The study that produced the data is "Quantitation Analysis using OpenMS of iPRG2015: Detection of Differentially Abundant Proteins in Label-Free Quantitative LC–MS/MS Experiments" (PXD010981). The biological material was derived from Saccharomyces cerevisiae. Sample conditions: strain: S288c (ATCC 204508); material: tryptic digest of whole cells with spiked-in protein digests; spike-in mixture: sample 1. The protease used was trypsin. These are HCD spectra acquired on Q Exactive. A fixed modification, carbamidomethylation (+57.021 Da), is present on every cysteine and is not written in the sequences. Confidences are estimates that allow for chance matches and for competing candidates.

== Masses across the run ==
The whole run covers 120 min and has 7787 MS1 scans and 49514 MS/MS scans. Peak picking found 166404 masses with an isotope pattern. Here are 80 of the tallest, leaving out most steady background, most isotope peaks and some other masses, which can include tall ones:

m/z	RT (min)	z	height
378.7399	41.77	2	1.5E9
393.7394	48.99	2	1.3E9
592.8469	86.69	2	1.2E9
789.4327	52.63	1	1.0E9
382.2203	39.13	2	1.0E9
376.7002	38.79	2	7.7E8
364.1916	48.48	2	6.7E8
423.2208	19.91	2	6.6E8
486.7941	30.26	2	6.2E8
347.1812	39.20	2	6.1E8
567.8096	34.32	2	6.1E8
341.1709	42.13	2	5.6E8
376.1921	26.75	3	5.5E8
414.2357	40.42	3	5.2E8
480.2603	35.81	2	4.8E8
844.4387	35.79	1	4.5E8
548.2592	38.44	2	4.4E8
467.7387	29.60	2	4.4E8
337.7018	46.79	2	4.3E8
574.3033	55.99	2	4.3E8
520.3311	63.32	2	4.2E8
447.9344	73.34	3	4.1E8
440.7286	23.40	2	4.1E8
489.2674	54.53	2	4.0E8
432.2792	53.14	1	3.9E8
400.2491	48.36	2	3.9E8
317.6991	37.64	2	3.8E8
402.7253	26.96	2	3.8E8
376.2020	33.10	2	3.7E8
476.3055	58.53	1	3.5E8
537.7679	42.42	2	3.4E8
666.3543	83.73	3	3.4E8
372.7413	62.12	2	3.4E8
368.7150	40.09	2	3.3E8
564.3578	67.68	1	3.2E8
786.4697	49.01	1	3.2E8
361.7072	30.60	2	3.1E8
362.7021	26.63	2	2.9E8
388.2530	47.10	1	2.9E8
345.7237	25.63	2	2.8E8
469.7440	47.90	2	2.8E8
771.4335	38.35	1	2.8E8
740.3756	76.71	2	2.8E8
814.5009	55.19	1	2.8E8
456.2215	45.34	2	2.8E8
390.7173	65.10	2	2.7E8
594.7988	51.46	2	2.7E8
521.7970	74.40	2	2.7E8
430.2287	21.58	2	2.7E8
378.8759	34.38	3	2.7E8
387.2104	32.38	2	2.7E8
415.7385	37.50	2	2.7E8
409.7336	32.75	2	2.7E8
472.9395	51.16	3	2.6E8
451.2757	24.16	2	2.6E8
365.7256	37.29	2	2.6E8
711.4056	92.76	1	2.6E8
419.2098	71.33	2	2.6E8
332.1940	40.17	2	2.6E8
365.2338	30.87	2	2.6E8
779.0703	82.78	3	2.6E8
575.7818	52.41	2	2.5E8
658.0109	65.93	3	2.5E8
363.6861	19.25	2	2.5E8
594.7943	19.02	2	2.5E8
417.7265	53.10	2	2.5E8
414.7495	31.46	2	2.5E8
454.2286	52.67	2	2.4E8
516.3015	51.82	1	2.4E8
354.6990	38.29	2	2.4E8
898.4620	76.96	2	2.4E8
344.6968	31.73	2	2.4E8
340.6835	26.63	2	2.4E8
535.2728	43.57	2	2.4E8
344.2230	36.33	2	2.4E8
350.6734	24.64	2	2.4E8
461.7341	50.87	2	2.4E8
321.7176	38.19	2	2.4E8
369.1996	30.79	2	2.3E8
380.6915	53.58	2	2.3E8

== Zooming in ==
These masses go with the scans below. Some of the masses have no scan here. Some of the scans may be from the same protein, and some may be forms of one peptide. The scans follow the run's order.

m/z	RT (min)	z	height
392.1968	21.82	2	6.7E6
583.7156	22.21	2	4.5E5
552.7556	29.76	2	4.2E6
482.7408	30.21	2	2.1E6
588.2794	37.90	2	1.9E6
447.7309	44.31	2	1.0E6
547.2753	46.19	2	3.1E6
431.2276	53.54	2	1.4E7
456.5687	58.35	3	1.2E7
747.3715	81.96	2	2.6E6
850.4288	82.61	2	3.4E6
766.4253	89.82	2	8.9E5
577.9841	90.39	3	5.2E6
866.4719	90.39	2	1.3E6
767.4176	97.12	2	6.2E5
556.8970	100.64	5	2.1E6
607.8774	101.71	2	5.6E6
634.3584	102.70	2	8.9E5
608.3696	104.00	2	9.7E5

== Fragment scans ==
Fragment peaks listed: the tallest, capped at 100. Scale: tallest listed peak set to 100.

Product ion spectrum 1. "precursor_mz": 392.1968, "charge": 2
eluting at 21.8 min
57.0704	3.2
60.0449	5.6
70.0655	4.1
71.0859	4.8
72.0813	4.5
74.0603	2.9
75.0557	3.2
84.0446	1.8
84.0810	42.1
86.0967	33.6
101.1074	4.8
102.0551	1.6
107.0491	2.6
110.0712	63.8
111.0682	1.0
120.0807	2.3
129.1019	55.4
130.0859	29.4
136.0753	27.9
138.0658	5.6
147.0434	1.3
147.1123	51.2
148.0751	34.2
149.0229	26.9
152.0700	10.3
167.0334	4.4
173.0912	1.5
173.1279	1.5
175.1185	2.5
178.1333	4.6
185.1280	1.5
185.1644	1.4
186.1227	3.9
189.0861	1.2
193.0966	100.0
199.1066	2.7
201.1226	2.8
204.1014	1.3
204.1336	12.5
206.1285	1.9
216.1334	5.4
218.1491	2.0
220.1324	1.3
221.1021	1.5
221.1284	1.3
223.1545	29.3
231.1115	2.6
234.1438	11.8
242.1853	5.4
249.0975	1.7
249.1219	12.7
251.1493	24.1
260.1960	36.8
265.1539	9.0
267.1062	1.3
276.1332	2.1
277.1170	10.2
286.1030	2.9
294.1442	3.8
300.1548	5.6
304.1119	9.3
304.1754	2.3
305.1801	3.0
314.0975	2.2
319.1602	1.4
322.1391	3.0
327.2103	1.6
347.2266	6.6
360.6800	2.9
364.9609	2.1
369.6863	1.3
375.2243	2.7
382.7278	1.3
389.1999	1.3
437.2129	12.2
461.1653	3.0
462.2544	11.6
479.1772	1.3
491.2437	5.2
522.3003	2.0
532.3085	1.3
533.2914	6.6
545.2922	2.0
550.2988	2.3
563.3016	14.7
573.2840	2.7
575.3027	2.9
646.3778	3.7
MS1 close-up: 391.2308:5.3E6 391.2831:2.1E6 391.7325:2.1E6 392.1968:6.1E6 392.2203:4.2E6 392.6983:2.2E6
Candidate: unidentified

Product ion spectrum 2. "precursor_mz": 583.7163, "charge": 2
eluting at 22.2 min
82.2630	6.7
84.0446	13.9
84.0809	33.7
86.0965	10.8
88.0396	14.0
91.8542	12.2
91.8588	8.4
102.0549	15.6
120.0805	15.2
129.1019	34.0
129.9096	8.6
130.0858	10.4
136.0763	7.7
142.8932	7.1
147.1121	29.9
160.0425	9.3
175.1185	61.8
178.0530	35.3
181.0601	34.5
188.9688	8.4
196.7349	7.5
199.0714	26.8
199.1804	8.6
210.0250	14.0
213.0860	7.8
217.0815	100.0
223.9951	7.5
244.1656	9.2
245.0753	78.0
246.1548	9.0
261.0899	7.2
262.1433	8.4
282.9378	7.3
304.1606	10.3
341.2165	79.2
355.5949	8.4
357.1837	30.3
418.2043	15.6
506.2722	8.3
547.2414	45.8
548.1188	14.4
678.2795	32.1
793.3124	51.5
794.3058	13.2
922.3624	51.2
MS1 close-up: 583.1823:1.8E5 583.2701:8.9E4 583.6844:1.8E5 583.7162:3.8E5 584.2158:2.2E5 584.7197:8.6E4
Candidate: DEEDMENER, probability 99%
Protein: U3 small nucleolar RNA-associated protein 20 (UTP20, P35194)
What each peak is: 84.04 [E-H2O immonium], 88.04 [a1], 102.05 [E immonium], 175.12 [y1], 217.08 [a2], 245.08 [b2], 261.09 [internal-ME], 304.16 [y2], 418.20 [y3], 547.24 [y4], 678.28 [y5], 793.31 [y6], 922.36 [y7]

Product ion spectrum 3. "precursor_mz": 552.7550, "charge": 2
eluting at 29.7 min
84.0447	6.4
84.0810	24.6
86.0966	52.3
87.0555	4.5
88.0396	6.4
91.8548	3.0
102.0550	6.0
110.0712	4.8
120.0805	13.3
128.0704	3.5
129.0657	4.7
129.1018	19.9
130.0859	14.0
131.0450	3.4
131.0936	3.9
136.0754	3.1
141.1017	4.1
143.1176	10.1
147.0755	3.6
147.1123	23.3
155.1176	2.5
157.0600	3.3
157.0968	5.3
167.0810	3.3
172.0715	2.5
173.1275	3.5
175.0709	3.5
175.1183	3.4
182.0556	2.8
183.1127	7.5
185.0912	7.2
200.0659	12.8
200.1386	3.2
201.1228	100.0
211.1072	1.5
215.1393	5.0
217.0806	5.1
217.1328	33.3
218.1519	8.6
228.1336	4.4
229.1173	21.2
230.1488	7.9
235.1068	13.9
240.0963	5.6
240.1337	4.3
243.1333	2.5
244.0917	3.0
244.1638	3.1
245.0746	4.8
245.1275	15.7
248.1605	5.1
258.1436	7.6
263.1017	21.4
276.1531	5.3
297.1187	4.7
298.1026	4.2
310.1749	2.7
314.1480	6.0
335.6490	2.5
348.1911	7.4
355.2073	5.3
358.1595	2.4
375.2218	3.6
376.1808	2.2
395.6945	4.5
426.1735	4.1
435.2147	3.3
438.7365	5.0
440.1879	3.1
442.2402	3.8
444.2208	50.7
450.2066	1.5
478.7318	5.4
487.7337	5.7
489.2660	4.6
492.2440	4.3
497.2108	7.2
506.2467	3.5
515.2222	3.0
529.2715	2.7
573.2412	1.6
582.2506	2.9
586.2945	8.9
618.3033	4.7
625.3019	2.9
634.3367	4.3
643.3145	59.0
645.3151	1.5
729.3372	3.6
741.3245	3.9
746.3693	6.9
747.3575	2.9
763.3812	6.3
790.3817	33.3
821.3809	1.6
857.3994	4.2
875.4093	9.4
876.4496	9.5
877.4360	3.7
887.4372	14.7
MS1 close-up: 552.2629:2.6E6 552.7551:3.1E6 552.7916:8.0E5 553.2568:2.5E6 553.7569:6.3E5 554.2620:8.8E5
Candidate: unidentified

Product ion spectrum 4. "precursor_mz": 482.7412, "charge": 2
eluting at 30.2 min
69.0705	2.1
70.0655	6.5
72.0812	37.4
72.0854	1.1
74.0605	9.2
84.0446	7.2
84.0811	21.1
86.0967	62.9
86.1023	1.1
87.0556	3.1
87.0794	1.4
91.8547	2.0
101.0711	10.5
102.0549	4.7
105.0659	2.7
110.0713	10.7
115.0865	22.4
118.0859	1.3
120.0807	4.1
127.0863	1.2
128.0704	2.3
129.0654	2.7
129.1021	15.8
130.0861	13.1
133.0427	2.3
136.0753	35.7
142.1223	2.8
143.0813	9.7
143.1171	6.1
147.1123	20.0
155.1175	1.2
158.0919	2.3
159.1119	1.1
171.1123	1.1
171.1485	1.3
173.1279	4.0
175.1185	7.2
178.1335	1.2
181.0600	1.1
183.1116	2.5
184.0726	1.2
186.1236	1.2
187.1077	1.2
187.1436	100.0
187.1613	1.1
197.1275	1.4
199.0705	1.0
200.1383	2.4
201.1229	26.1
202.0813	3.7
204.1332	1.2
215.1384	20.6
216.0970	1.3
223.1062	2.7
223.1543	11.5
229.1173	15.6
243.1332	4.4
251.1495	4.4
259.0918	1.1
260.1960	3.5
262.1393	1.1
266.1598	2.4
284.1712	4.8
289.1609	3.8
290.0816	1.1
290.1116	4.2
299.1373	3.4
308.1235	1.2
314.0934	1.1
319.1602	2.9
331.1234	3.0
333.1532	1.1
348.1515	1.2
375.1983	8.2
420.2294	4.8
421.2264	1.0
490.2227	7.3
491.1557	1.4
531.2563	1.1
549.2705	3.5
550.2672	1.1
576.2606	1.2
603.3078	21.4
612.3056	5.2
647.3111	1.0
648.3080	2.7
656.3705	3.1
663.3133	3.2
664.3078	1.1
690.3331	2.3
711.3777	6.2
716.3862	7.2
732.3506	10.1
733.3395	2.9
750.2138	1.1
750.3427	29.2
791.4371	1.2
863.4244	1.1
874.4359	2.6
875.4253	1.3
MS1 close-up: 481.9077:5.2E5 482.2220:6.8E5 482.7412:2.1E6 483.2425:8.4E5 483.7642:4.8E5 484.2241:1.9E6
Candidate: TLSNECLK, probability 99%
Protein: U3 small nucleolar RNA-associated protein 20 (UTP20, P35194)
What each peak is: 74.06 [a1], 84.04 [E-H2O immonium], 84.08 [K-NH3 immonium], 86.10 [L/I immonium], 87.06 [N immonium], 102.05 [E immonium], 129.10 [y1-H2O], 130.09 [y1-NH3], 133.04 [C(cam) immonium], 147.11 [y1], 187.14 [a2], 197.13 [b2-H2O], 215.14 [b2], 260.20 [y2], 331.12 [internal-SNE], 420.23 [y3], 491.16 [internal-SNEC], 531.26 [y4-H2O], 549.27 [y4], 663.31 [y5], 750.34 [y6], 863.42 [y7]

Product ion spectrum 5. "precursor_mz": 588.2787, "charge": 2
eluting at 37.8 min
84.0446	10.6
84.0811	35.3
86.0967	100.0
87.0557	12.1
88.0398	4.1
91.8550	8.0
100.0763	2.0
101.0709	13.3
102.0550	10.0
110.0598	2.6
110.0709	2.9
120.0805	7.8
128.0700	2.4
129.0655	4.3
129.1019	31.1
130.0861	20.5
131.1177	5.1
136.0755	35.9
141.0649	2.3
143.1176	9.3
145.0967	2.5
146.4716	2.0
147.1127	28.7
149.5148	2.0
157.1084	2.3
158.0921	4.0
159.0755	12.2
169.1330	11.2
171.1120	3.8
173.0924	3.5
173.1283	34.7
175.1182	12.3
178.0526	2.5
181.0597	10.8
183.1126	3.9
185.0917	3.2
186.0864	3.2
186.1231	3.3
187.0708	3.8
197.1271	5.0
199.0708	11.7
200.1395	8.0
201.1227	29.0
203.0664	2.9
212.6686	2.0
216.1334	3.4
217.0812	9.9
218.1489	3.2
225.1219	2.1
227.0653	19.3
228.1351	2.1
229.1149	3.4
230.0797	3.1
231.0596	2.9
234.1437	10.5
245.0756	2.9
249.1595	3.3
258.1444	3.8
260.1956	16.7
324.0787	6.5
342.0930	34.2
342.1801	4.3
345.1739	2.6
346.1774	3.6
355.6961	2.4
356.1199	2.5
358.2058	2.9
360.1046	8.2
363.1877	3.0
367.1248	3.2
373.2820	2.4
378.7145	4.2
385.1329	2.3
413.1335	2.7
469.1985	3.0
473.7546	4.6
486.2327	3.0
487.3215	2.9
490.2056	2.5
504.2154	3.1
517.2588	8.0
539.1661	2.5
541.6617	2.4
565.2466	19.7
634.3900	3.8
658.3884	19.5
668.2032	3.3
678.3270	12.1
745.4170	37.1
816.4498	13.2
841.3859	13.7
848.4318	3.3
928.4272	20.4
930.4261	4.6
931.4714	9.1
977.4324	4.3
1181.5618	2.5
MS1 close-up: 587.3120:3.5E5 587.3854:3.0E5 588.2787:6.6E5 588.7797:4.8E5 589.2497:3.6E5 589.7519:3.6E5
Candidate: EDDASGNNLLK, probability 99%
Protein: U3 small nucleolar RNA-associated protein 20 (UTP20, P35194)
What each peak is: 84.04 [E-H2O immonium], 84.08 [K-NH3 immonium], 86.10 [L/I immonium], 87.06 [N immonium], 88.04 [D immonium], 102.06 [a1], 129.10 [y1-H2O], 130.09 [y1-NH3], 147.11 [y1], 217.08 [a2], 227.07 [b2-H2O], 245.08 [b2], 260.20 [y2], 342.09 [b3-H2O], 360.10 [b3], 373.28 [y3], 413.13 [b4-H2O], 487.32 [y4], 658.39 [y6], 745.42 [y7], 816.45 [y8], 931.47 [y9]

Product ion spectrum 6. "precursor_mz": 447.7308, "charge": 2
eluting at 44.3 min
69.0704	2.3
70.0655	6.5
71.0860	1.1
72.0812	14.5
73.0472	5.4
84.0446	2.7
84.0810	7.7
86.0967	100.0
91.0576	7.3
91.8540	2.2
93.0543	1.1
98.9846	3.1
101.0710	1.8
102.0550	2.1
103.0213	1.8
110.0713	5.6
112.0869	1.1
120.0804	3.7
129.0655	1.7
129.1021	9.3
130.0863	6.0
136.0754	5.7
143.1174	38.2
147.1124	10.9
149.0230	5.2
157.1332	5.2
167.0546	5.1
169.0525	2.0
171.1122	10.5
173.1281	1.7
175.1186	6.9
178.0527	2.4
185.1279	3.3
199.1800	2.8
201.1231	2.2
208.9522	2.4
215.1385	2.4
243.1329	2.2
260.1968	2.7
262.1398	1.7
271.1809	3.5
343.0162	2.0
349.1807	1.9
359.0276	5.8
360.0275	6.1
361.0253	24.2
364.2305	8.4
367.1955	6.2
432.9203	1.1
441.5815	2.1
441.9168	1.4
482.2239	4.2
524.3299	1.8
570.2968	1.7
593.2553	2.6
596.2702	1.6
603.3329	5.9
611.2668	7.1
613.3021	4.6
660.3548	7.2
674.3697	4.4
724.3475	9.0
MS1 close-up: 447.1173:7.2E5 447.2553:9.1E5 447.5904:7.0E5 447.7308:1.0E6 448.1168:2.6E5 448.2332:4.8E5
Candidate: GLIEDGYK, probability 99%
Protein: U3 small nucleolar RNA-associated protein 20 (UTP20, P35194)
What each peak is: 84.04 [E-H2O immonium], 84.08 [K-NH3 immonium], 86.10 [L/I immonium], 102.06 [E immonium], 129.10 [y1-H2O], 130.09 [y1-NH3], 136.08 [Y immonium], 143.12 [a2], 147.11 [y1], 171.11 [b2], 215.14 [internal-IE-CO], 243.13 [internal-IE], 367.20 [y3], 482.22 [y4], 593.26 [y5-H2O], 611.27 [y5], 724.35 [y6]

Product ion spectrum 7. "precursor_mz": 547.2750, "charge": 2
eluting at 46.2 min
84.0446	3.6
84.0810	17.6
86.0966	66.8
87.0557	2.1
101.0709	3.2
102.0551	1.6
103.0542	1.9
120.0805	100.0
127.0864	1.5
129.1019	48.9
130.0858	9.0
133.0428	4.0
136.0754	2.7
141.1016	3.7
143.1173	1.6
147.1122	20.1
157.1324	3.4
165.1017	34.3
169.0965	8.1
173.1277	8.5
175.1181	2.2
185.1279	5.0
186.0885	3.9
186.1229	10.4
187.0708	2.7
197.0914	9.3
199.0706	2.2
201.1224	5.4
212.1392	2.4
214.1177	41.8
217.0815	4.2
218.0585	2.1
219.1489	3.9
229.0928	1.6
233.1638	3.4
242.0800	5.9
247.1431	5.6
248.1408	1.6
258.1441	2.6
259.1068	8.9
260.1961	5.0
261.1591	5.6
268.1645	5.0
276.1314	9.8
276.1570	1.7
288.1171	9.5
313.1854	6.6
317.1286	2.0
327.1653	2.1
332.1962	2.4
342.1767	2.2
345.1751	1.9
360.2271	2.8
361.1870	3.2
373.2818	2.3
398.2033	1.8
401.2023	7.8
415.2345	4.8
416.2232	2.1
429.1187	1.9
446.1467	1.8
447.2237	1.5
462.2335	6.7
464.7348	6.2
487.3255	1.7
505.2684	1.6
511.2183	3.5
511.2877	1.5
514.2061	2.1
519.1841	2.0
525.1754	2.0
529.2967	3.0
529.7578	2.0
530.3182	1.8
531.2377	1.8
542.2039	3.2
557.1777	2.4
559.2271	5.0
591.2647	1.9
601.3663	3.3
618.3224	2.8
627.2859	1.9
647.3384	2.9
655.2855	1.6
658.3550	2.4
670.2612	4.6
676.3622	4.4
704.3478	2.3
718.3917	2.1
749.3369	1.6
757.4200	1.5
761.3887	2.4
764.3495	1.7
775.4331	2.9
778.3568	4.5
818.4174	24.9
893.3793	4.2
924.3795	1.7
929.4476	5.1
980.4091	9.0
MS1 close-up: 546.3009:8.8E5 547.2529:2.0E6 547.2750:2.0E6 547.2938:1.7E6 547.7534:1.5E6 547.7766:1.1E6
Candidate: FQGCNNLIK, probability 99%
Protein: Actin-like protein ARP9 (ARP9, Q05123)
What each peak is: 84.04 [Q-NH3 immonium], 84.08 [K-NH3 immonium], 86.10 [L/I immonium], 87.06 [N immonium], 101.07 [Q immonium], 120.08 [F immonium], 129.10 [y1-H2O], 130.09 [y1-NH3], 133.04 [C(cam) immonium], 147.11 [y1], 248.14 [a2], 259.11 [b2-NH3], 260.20 [y2], 276.13 [b2], 342.18 [internal-NNL], 373.28 [y3], 401.20 [y7-NH3++], 446.15 [internal-GCNN], 487.33 [y4], 601.37 [y5], 761.39 [y6], 818.42 [y7]

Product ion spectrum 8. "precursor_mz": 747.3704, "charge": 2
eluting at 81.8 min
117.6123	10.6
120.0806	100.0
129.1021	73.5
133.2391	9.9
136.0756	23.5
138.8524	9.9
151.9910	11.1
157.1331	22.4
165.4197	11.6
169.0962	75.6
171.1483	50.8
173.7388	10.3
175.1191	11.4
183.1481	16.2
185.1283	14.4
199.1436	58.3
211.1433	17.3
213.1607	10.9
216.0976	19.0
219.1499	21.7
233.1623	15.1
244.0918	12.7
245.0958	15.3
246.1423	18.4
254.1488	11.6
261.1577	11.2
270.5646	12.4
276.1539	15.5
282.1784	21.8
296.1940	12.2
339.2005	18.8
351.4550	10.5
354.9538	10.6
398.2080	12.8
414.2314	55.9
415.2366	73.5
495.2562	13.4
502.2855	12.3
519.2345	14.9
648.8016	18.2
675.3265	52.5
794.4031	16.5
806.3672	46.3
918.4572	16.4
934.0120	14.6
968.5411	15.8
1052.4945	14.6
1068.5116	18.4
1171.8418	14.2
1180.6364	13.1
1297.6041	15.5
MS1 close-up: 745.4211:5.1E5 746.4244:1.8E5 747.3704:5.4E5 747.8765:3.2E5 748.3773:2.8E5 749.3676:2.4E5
Candidate: unknown

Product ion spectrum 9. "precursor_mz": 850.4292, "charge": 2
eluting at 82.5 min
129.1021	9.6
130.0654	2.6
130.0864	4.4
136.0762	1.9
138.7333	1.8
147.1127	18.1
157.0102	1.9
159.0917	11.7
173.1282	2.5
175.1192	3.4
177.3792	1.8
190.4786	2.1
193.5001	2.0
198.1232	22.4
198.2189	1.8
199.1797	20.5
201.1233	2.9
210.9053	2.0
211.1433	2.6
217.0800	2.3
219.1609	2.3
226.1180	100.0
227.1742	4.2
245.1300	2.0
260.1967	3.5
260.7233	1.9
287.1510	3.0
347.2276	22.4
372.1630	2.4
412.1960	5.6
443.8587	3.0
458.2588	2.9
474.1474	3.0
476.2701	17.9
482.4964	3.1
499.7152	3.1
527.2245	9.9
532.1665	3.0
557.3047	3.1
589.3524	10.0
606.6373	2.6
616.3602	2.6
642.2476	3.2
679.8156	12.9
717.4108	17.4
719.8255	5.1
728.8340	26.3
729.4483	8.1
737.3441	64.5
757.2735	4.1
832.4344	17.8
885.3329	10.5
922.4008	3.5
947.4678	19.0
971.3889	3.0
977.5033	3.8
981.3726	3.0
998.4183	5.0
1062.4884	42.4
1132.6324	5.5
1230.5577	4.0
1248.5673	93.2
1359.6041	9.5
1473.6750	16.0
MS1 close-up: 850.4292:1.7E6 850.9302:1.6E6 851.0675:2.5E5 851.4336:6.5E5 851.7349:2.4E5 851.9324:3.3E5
Candidate: LLPQWDDDQIESLK, probability 99%
Protein: Actin-like protein ARP9 (ARP9, Q05123)
What each peak is: 129.10 [y1-H2O], 130.09 [y1-NH3], 147.11 [y1], 159.09 [W immonium], 173.13 [internal-SL-CO], 198.12 [internal-PQ-CO], 199.18 [a2], 201.12 [internal-SL], 211.14 [internal-LP], 217.08 [internal-ES], 226.12 [internal-PQ], 227.17 [b2], 260.20 [y2], 347.23 [y3], 412.20 [internal-PQW], 458.26 [y4-H2O], 474.15 [internal-DDDQ], 476.27 [y4], 527.22 [internal-PQWD], 532.17 [internal-WDDD], 589.35 [y5], 642.25 [internal-PQWDD], 679.82 [y11-H2O++], 717.41 [y6], 728.83 [y12-NH3++], 737.34 [y12++], 757.27 [internal-PQWDDD], 832.43 [y7], 947.47 [y8], 1062.49 [y9], 1230.56 [y10-H2O], 1248.57 [y10], 1359.60 [y11-NH3], 1473.68 [y12]

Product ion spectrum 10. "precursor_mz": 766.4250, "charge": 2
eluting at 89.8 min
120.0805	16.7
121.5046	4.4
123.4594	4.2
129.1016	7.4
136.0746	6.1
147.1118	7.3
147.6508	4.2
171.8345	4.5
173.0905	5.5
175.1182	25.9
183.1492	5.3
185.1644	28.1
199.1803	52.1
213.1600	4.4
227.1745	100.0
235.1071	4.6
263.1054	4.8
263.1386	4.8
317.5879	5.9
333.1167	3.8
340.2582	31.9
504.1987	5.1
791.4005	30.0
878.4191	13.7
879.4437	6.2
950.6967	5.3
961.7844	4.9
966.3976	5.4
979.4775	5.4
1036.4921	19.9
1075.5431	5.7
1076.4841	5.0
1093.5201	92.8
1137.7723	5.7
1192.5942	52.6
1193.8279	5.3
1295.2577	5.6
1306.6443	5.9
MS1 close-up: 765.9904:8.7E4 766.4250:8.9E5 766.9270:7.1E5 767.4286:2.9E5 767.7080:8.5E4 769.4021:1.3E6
Candidate: LLIVGGTSPSGLFDR, probability 99%
Protein: tRNA wybutosine-synthesizing protein 4 (PPM2, Q08282)
What each peak is: 120.08 [F immonium], 175.12 [y1], 185.16 [internal-IV-CO], 199.18 [a2], 213.16 [internal-IV], 227.17 [b2], 340.26 [b3], 791.40 [y7], 979.48 [y9], 1036.49 [y10], 1076.48 [y11-NH3], 1093.52 [y11], 1192.59 [y12]

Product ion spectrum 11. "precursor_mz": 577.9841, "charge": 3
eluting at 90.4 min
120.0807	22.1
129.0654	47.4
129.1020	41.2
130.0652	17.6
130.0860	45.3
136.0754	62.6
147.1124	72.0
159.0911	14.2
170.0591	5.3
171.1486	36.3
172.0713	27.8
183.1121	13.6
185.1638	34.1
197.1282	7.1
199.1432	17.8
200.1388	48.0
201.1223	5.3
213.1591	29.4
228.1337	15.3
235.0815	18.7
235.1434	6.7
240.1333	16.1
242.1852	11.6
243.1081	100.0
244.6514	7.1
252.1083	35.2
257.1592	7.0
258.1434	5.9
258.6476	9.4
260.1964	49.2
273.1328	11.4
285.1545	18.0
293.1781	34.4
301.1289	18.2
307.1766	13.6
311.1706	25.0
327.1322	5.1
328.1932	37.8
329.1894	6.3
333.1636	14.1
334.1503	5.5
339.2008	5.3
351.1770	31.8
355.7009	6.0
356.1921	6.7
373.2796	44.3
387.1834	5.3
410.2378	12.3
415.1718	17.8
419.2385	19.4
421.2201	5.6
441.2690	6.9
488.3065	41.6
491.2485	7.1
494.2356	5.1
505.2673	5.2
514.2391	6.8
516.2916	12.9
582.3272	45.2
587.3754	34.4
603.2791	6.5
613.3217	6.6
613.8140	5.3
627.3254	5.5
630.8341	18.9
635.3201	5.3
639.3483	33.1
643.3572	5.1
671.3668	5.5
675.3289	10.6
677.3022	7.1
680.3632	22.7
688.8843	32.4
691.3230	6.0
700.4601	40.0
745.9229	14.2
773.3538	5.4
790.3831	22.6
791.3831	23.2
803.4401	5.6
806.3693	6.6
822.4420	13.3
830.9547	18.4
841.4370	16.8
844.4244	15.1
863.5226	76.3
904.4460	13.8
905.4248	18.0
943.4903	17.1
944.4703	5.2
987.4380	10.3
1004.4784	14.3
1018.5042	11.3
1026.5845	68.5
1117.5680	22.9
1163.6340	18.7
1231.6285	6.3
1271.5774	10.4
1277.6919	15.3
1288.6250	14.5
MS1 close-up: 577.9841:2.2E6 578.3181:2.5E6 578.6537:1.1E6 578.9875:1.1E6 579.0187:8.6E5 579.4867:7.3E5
Candidate: AGNIVNHYYLVDLLK, probability 99%
Protein: UDP-N-acetylglucosamine pyrophosphorylase (QRI1, P43123)
What each peak is: 129.07 [b2], 129.10 [y1-H2O], 130.09 [y1-NH3], 136.08 [Y immonium], 147.11 [y1], 172.07 [internal-GN], 185.16 [internal-IV-CO], 200.14 [internal-NI-CO], 213.16 [internal-IV], 228.13 [internal-NI], 242.19 [y2-H2O], 243.11 [b3], 252.11 [internal-NH], 260.20 [y2], 273.13 [internal-HY-CO], 285.15 [internal-GNI], 301.13 [internal-HY], 327.13 [internal-YY], 351.18 [internal-VNH], 356.19 [b4], 373.28 [y3], 415.17 [internal-NHY], 441.27 [internal-LVDL], 488.31 [y4], 491.25 [internal-YLVD], 514.24 [internal-VNHY], 582.33 [y9++], 587.38 [y5], 613.81 [b11-H2O++], 630.83 [y10-NH3++], 639.35 [y10++], 680.36 [y11-NH3++], 688.88 [y11++], 700.46 [y6], 822.44 [y14-NH3++], 830.95 [y14++], 863.52 [y7], 1026.58 [y8], 1163.63 [y9], 1277.69 [y10]

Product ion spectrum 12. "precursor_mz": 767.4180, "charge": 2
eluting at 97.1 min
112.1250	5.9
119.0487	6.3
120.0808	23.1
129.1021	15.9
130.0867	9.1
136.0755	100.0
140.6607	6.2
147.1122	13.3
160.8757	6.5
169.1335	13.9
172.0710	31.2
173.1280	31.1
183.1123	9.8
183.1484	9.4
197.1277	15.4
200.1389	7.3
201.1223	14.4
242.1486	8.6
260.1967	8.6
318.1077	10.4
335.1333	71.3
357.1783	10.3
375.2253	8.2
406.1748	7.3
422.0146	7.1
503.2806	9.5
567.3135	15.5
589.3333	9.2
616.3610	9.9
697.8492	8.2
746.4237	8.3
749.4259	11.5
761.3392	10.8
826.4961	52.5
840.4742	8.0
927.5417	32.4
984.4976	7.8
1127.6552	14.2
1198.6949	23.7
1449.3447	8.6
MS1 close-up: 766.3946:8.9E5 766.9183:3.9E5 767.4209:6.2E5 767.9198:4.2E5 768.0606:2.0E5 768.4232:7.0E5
Candidate: NGYASLTPLLQDLK isolated at M+1, probability 99%
Protein: General transcription and DNA repair factor IIH subunit TFB6 (TFB6, Q08816)
What each peak is: 129.10 [y1-H2O], 130.09 [y1-NH3], 136.08 [Y immonium], 147.11 [y1], 172.07 [b2], 173.13 [internal-SL-CO], 183.11 [internal-SL-H2O], 201.12 [internal-SL], 242.15 [internal-LQ], 260.20 [y2], 318.11 [b3-NH3], 335.13 [b3], 357.18 [internal-LQD], 375.23 [y3], 406.17 [b4], 503.28 [y4], 567.31 [internal-PLLQD], 616.36 [y5], 826.50 [y7], 927.54 [y8], 1127.66 [y10], 1198.69 [y11]

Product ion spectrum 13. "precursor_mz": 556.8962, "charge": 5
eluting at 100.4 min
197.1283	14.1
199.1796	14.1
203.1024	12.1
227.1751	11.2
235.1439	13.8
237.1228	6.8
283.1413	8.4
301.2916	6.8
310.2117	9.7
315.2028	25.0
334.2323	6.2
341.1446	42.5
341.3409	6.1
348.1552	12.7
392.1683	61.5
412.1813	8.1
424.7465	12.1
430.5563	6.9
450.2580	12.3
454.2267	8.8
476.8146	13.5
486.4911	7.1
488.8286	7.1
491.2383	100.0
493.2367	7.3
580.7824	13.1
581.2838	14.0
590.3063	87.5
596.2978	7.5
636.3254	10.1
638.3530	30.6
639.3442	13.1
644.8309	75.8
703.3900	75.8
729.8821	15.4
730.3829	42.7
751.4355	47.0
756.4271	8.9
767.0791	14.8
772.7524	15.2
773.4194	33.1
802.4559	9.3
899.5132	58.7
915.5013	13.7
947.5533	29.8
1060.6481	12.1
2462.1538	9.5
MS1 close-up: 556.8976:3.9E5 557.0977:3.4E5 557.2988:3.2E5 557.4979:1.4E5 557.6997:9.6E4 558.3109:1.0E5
Candidate: not identified

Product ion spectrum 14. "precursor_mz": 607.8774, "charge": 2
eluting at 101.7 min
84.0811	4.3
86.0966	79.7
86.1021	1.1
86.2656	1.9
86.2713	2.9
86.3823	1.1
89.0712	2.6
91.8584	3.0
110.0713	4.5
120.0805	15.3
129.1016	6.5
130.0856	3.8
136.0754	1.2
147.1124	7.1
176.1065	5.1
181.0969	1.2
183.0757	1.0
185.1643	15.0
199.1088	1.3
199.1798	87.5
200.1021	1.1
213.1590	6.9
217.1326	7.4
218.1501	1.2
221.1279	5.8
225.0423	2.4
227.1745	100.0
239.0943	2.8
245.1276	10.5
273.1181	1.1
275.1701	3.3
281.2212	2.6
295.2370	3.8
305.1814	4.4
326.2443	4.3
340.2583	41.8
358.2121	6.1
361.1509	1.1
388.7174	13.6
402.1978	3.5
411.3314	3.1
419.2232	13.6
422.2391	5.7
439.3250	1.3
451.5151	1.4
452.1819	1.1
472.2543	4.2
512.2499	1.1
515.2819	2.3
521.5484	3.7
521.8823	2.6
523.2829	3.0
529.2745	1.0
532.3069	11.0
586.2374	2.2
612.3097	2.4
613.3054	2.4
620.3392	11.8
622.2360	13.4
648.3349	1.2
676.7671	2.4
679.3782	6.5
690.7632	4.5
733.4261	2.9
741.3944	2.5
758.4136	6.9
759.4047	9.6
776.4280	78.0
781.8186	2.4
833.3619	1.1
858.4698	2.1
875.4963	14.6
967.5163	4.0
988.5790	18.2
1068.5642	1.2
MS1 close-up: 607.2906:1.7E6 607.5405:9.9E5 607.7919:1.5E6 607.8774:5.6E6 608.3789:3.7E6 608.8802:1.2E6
Candidate: LILVPFLNGTK, probability 99%
Protein: Protein transport protein YIF1 (YIF1, P53845)
What each peak is: 84.08 [K-NH3 immonium], 86.10 [L/I immonium], 120.08 [F immonium], 129.10 [y1-H2O], 130.09 [y1-NH3], 147.11 [y1], 185.16 [internal-LV-CO], 199.18 [a2], 213.16 [internal-LV], 217.13 [internal-PF-CO], 227.17 [b2], 245.13 [internal-PF], 273.12 [internal-NGT], 305.18 [y3], 326.24 [internal-ILV], 340.26 [b3], 358.21 [internal-PFL], 388.72 [y7++], 402.20 [y4-NH3], 411.33 [a4], 419.22 [y4], 439.33 [b4], 472.25 [internal-PFLN], 515.28 [y5-NH3], 529.27 [internal-PFLNG], 532.31 [y5], 679.38 [y6], 758.41 [y7-H2O], 759.40 [y7-NH3], 776.43 [y7], 858.47 [y8-NH3], 875.50 [y8], 988.58 [y9]

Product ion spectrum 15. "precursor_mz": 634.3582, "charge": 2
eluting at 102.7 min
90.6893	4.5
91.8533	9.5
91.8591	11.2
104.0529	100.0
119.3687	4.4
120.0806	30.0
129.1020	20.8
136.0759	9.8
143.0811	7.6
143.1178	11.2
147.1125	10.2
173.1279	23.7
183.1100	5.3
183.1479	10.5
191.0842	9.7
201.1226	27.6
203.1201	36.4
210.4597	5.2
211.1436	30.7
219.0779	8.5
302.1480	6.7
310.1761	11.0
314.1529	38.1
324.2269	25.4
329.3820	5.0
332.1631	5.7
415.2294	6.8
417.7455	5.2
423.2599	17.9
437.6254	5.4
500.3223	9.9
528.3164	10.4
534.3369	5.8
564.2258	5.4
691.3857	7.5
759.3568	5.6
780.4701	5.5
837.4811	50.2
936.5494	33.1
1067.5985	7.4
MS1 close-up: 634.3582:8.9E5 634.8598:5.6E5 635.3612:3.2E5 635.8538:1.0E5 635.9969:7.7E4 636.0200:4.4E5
Candidate: LSMVGFPLLYK, probability 99%
Protein: Transcription factor tau 95 kDa subunit (TFC1, P32367)
What each peak is: 104.05 [M immonium], 120.08 [F immonium], 129.10 [y1-H2O], 136.08 [Y immonium], 147.11 [y1], 173.13 [a2], 183.11 [b2-H2O], 183.15 [internal-PL-CO], 191.08 [internal-SM-CO], 201.12 [b2], 211.14 [internal-PL], 219.08 [internal-SM], 302.15 [internal-GFP], 310.18 [y2], 314.15 [b3-H2O], 324.23 [internal-PLL], 332.16 [b3], 423.26 [y3], 780.47 [y6], 837.48 [y7], 936.55 [y8], 1067.60 [y9]

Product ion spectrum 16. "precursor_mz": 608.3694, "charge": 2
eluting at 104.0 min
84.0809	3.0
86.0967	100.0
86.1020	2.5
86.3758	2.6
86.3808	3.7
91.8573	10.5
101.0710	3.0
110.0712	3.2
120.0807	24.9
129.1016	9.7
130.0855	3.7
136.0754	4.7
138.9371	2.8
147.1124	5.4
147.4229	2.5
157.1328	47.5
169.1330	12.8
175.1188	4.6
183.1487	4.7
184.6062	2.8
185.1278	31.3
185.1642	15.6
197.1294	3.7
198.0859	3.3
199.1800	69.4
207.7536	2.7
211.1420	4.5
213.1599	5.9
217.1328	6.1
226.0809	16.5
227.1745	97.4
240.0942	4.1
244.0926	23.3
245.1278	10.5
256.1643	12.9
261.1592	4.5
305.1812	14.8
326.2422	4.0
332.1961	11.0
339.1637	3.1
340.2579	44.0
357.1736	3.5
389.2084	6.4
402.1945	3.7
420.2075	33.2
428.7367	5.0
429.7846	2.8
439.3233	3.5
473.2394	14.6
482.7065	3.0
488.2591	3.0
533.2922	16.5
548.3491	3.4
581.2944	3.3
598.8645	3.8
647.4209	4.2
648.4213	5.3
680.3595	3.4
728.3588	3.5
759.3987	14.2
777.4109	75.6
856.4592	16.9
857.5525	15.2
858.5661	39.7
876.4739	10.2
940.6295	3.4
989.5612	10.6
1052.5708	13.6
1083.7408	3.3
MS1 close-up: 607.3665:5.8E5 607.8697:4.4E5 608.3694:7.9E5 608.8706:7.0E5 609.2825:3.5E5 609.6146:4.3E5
Compared with scan 14, this peptide measures about 0.98 Da heavier. Recurring here: scan 14's b2, b3, b4, y1 and y3. Shifted by that mass, divided by the ion's charge: scan 14's y4 to 420.21, y5 to 533.29, y6 to 680.36, y7 to 777.41, y7++ to 389.21.
Candidate: LILVPFLN[Deamidated]GTK, probability 99%
Protein: Protein transport protein YIF1 (YIF1, P53845)
What each peak is: 84.08 [K-NH3 immonium], 86.10 [L/I immonium], 120.08 [F immonium], 129.10 [y1-H2O], 130.09 [y1-NH3], 147.11 [y1], 169.13 [internal-VP-CO], 185.16 [internal-LV-CO], 197.13 [internal-VP], 199.18 [a2], 213.16 [internal-LV], 217.13 [internal-PF-CO], 227.17 [b2], 245.13 [internal-PF], 261.16 [internal-FL], 305.18 [y3], 326.24 [internal-ILV], 340.26 [b3], 389.21 [y7++], 402.19 [y4-H2O], 420.21 [y4], 439.32 [b4], 473.24 [internal-PFLN[Deamidated]], 533.29 [y5], 680.36 [y6], 759.40 [y7-H2O], 777.41 [y7], 876.47 [y8], 989.56 [y9]

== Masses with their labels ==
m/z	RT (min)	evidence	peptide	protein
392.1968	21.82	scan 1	unknown	-
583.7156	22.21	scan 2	DEEDMENER	UTP20
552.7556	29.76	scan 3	unknown	-
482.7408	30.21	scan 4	TLSNECLK	UTP20
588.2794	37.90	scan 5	EDDASGNNLLK	UTP20
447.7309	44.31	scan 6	GLIEDGYK	UTP20
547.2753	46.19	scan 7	FQGCNNLIK	ARP9
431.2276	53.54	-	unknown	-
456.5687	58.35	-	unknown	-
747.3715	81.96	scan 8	unknown	-
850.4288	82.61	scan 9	LLPQWDDDQIESLK	ARP9
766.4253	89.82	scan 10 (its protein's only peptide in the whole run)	LLIVGGTSPSGLFDR	PPM2 (rests on one peptide)
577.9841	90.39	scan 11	AGNIVNHYYLVDLLK	QRI1
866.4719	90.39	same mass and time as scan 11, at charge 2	AGNIVNHYYLVDLLK	QRI1
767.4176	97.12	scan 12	NGYASLTPLLQDLK isolated at M+1	TFB6
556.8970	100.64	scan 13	unknown	-
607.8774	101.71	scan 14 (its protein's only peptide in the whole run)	LILVPFLNGTK	YIF1 (rests on one peptide)
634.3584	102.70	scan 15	LSMVGFPLLYK	TFC1
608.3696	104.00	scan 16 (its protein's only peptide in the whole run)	LILVPFLN[Deamidated]GTK	YIF1 (rests on one peptide)

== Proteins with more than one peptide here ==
- Scans 2, 4, 5 and 6: 4 peptides of U3 small nucleolar RNA-associated protein 20 (UTP20, P35194). These scans cover residues 529-539, 809-817, 1330-1337 and 2408-2415 of its 2493 residues.
- Scans 7 and 9: 2 peptides of Actin-like protein ARP9 (ARP9, Q05123). These scans cover residues 201-214 and 299-307 of its 467 residues.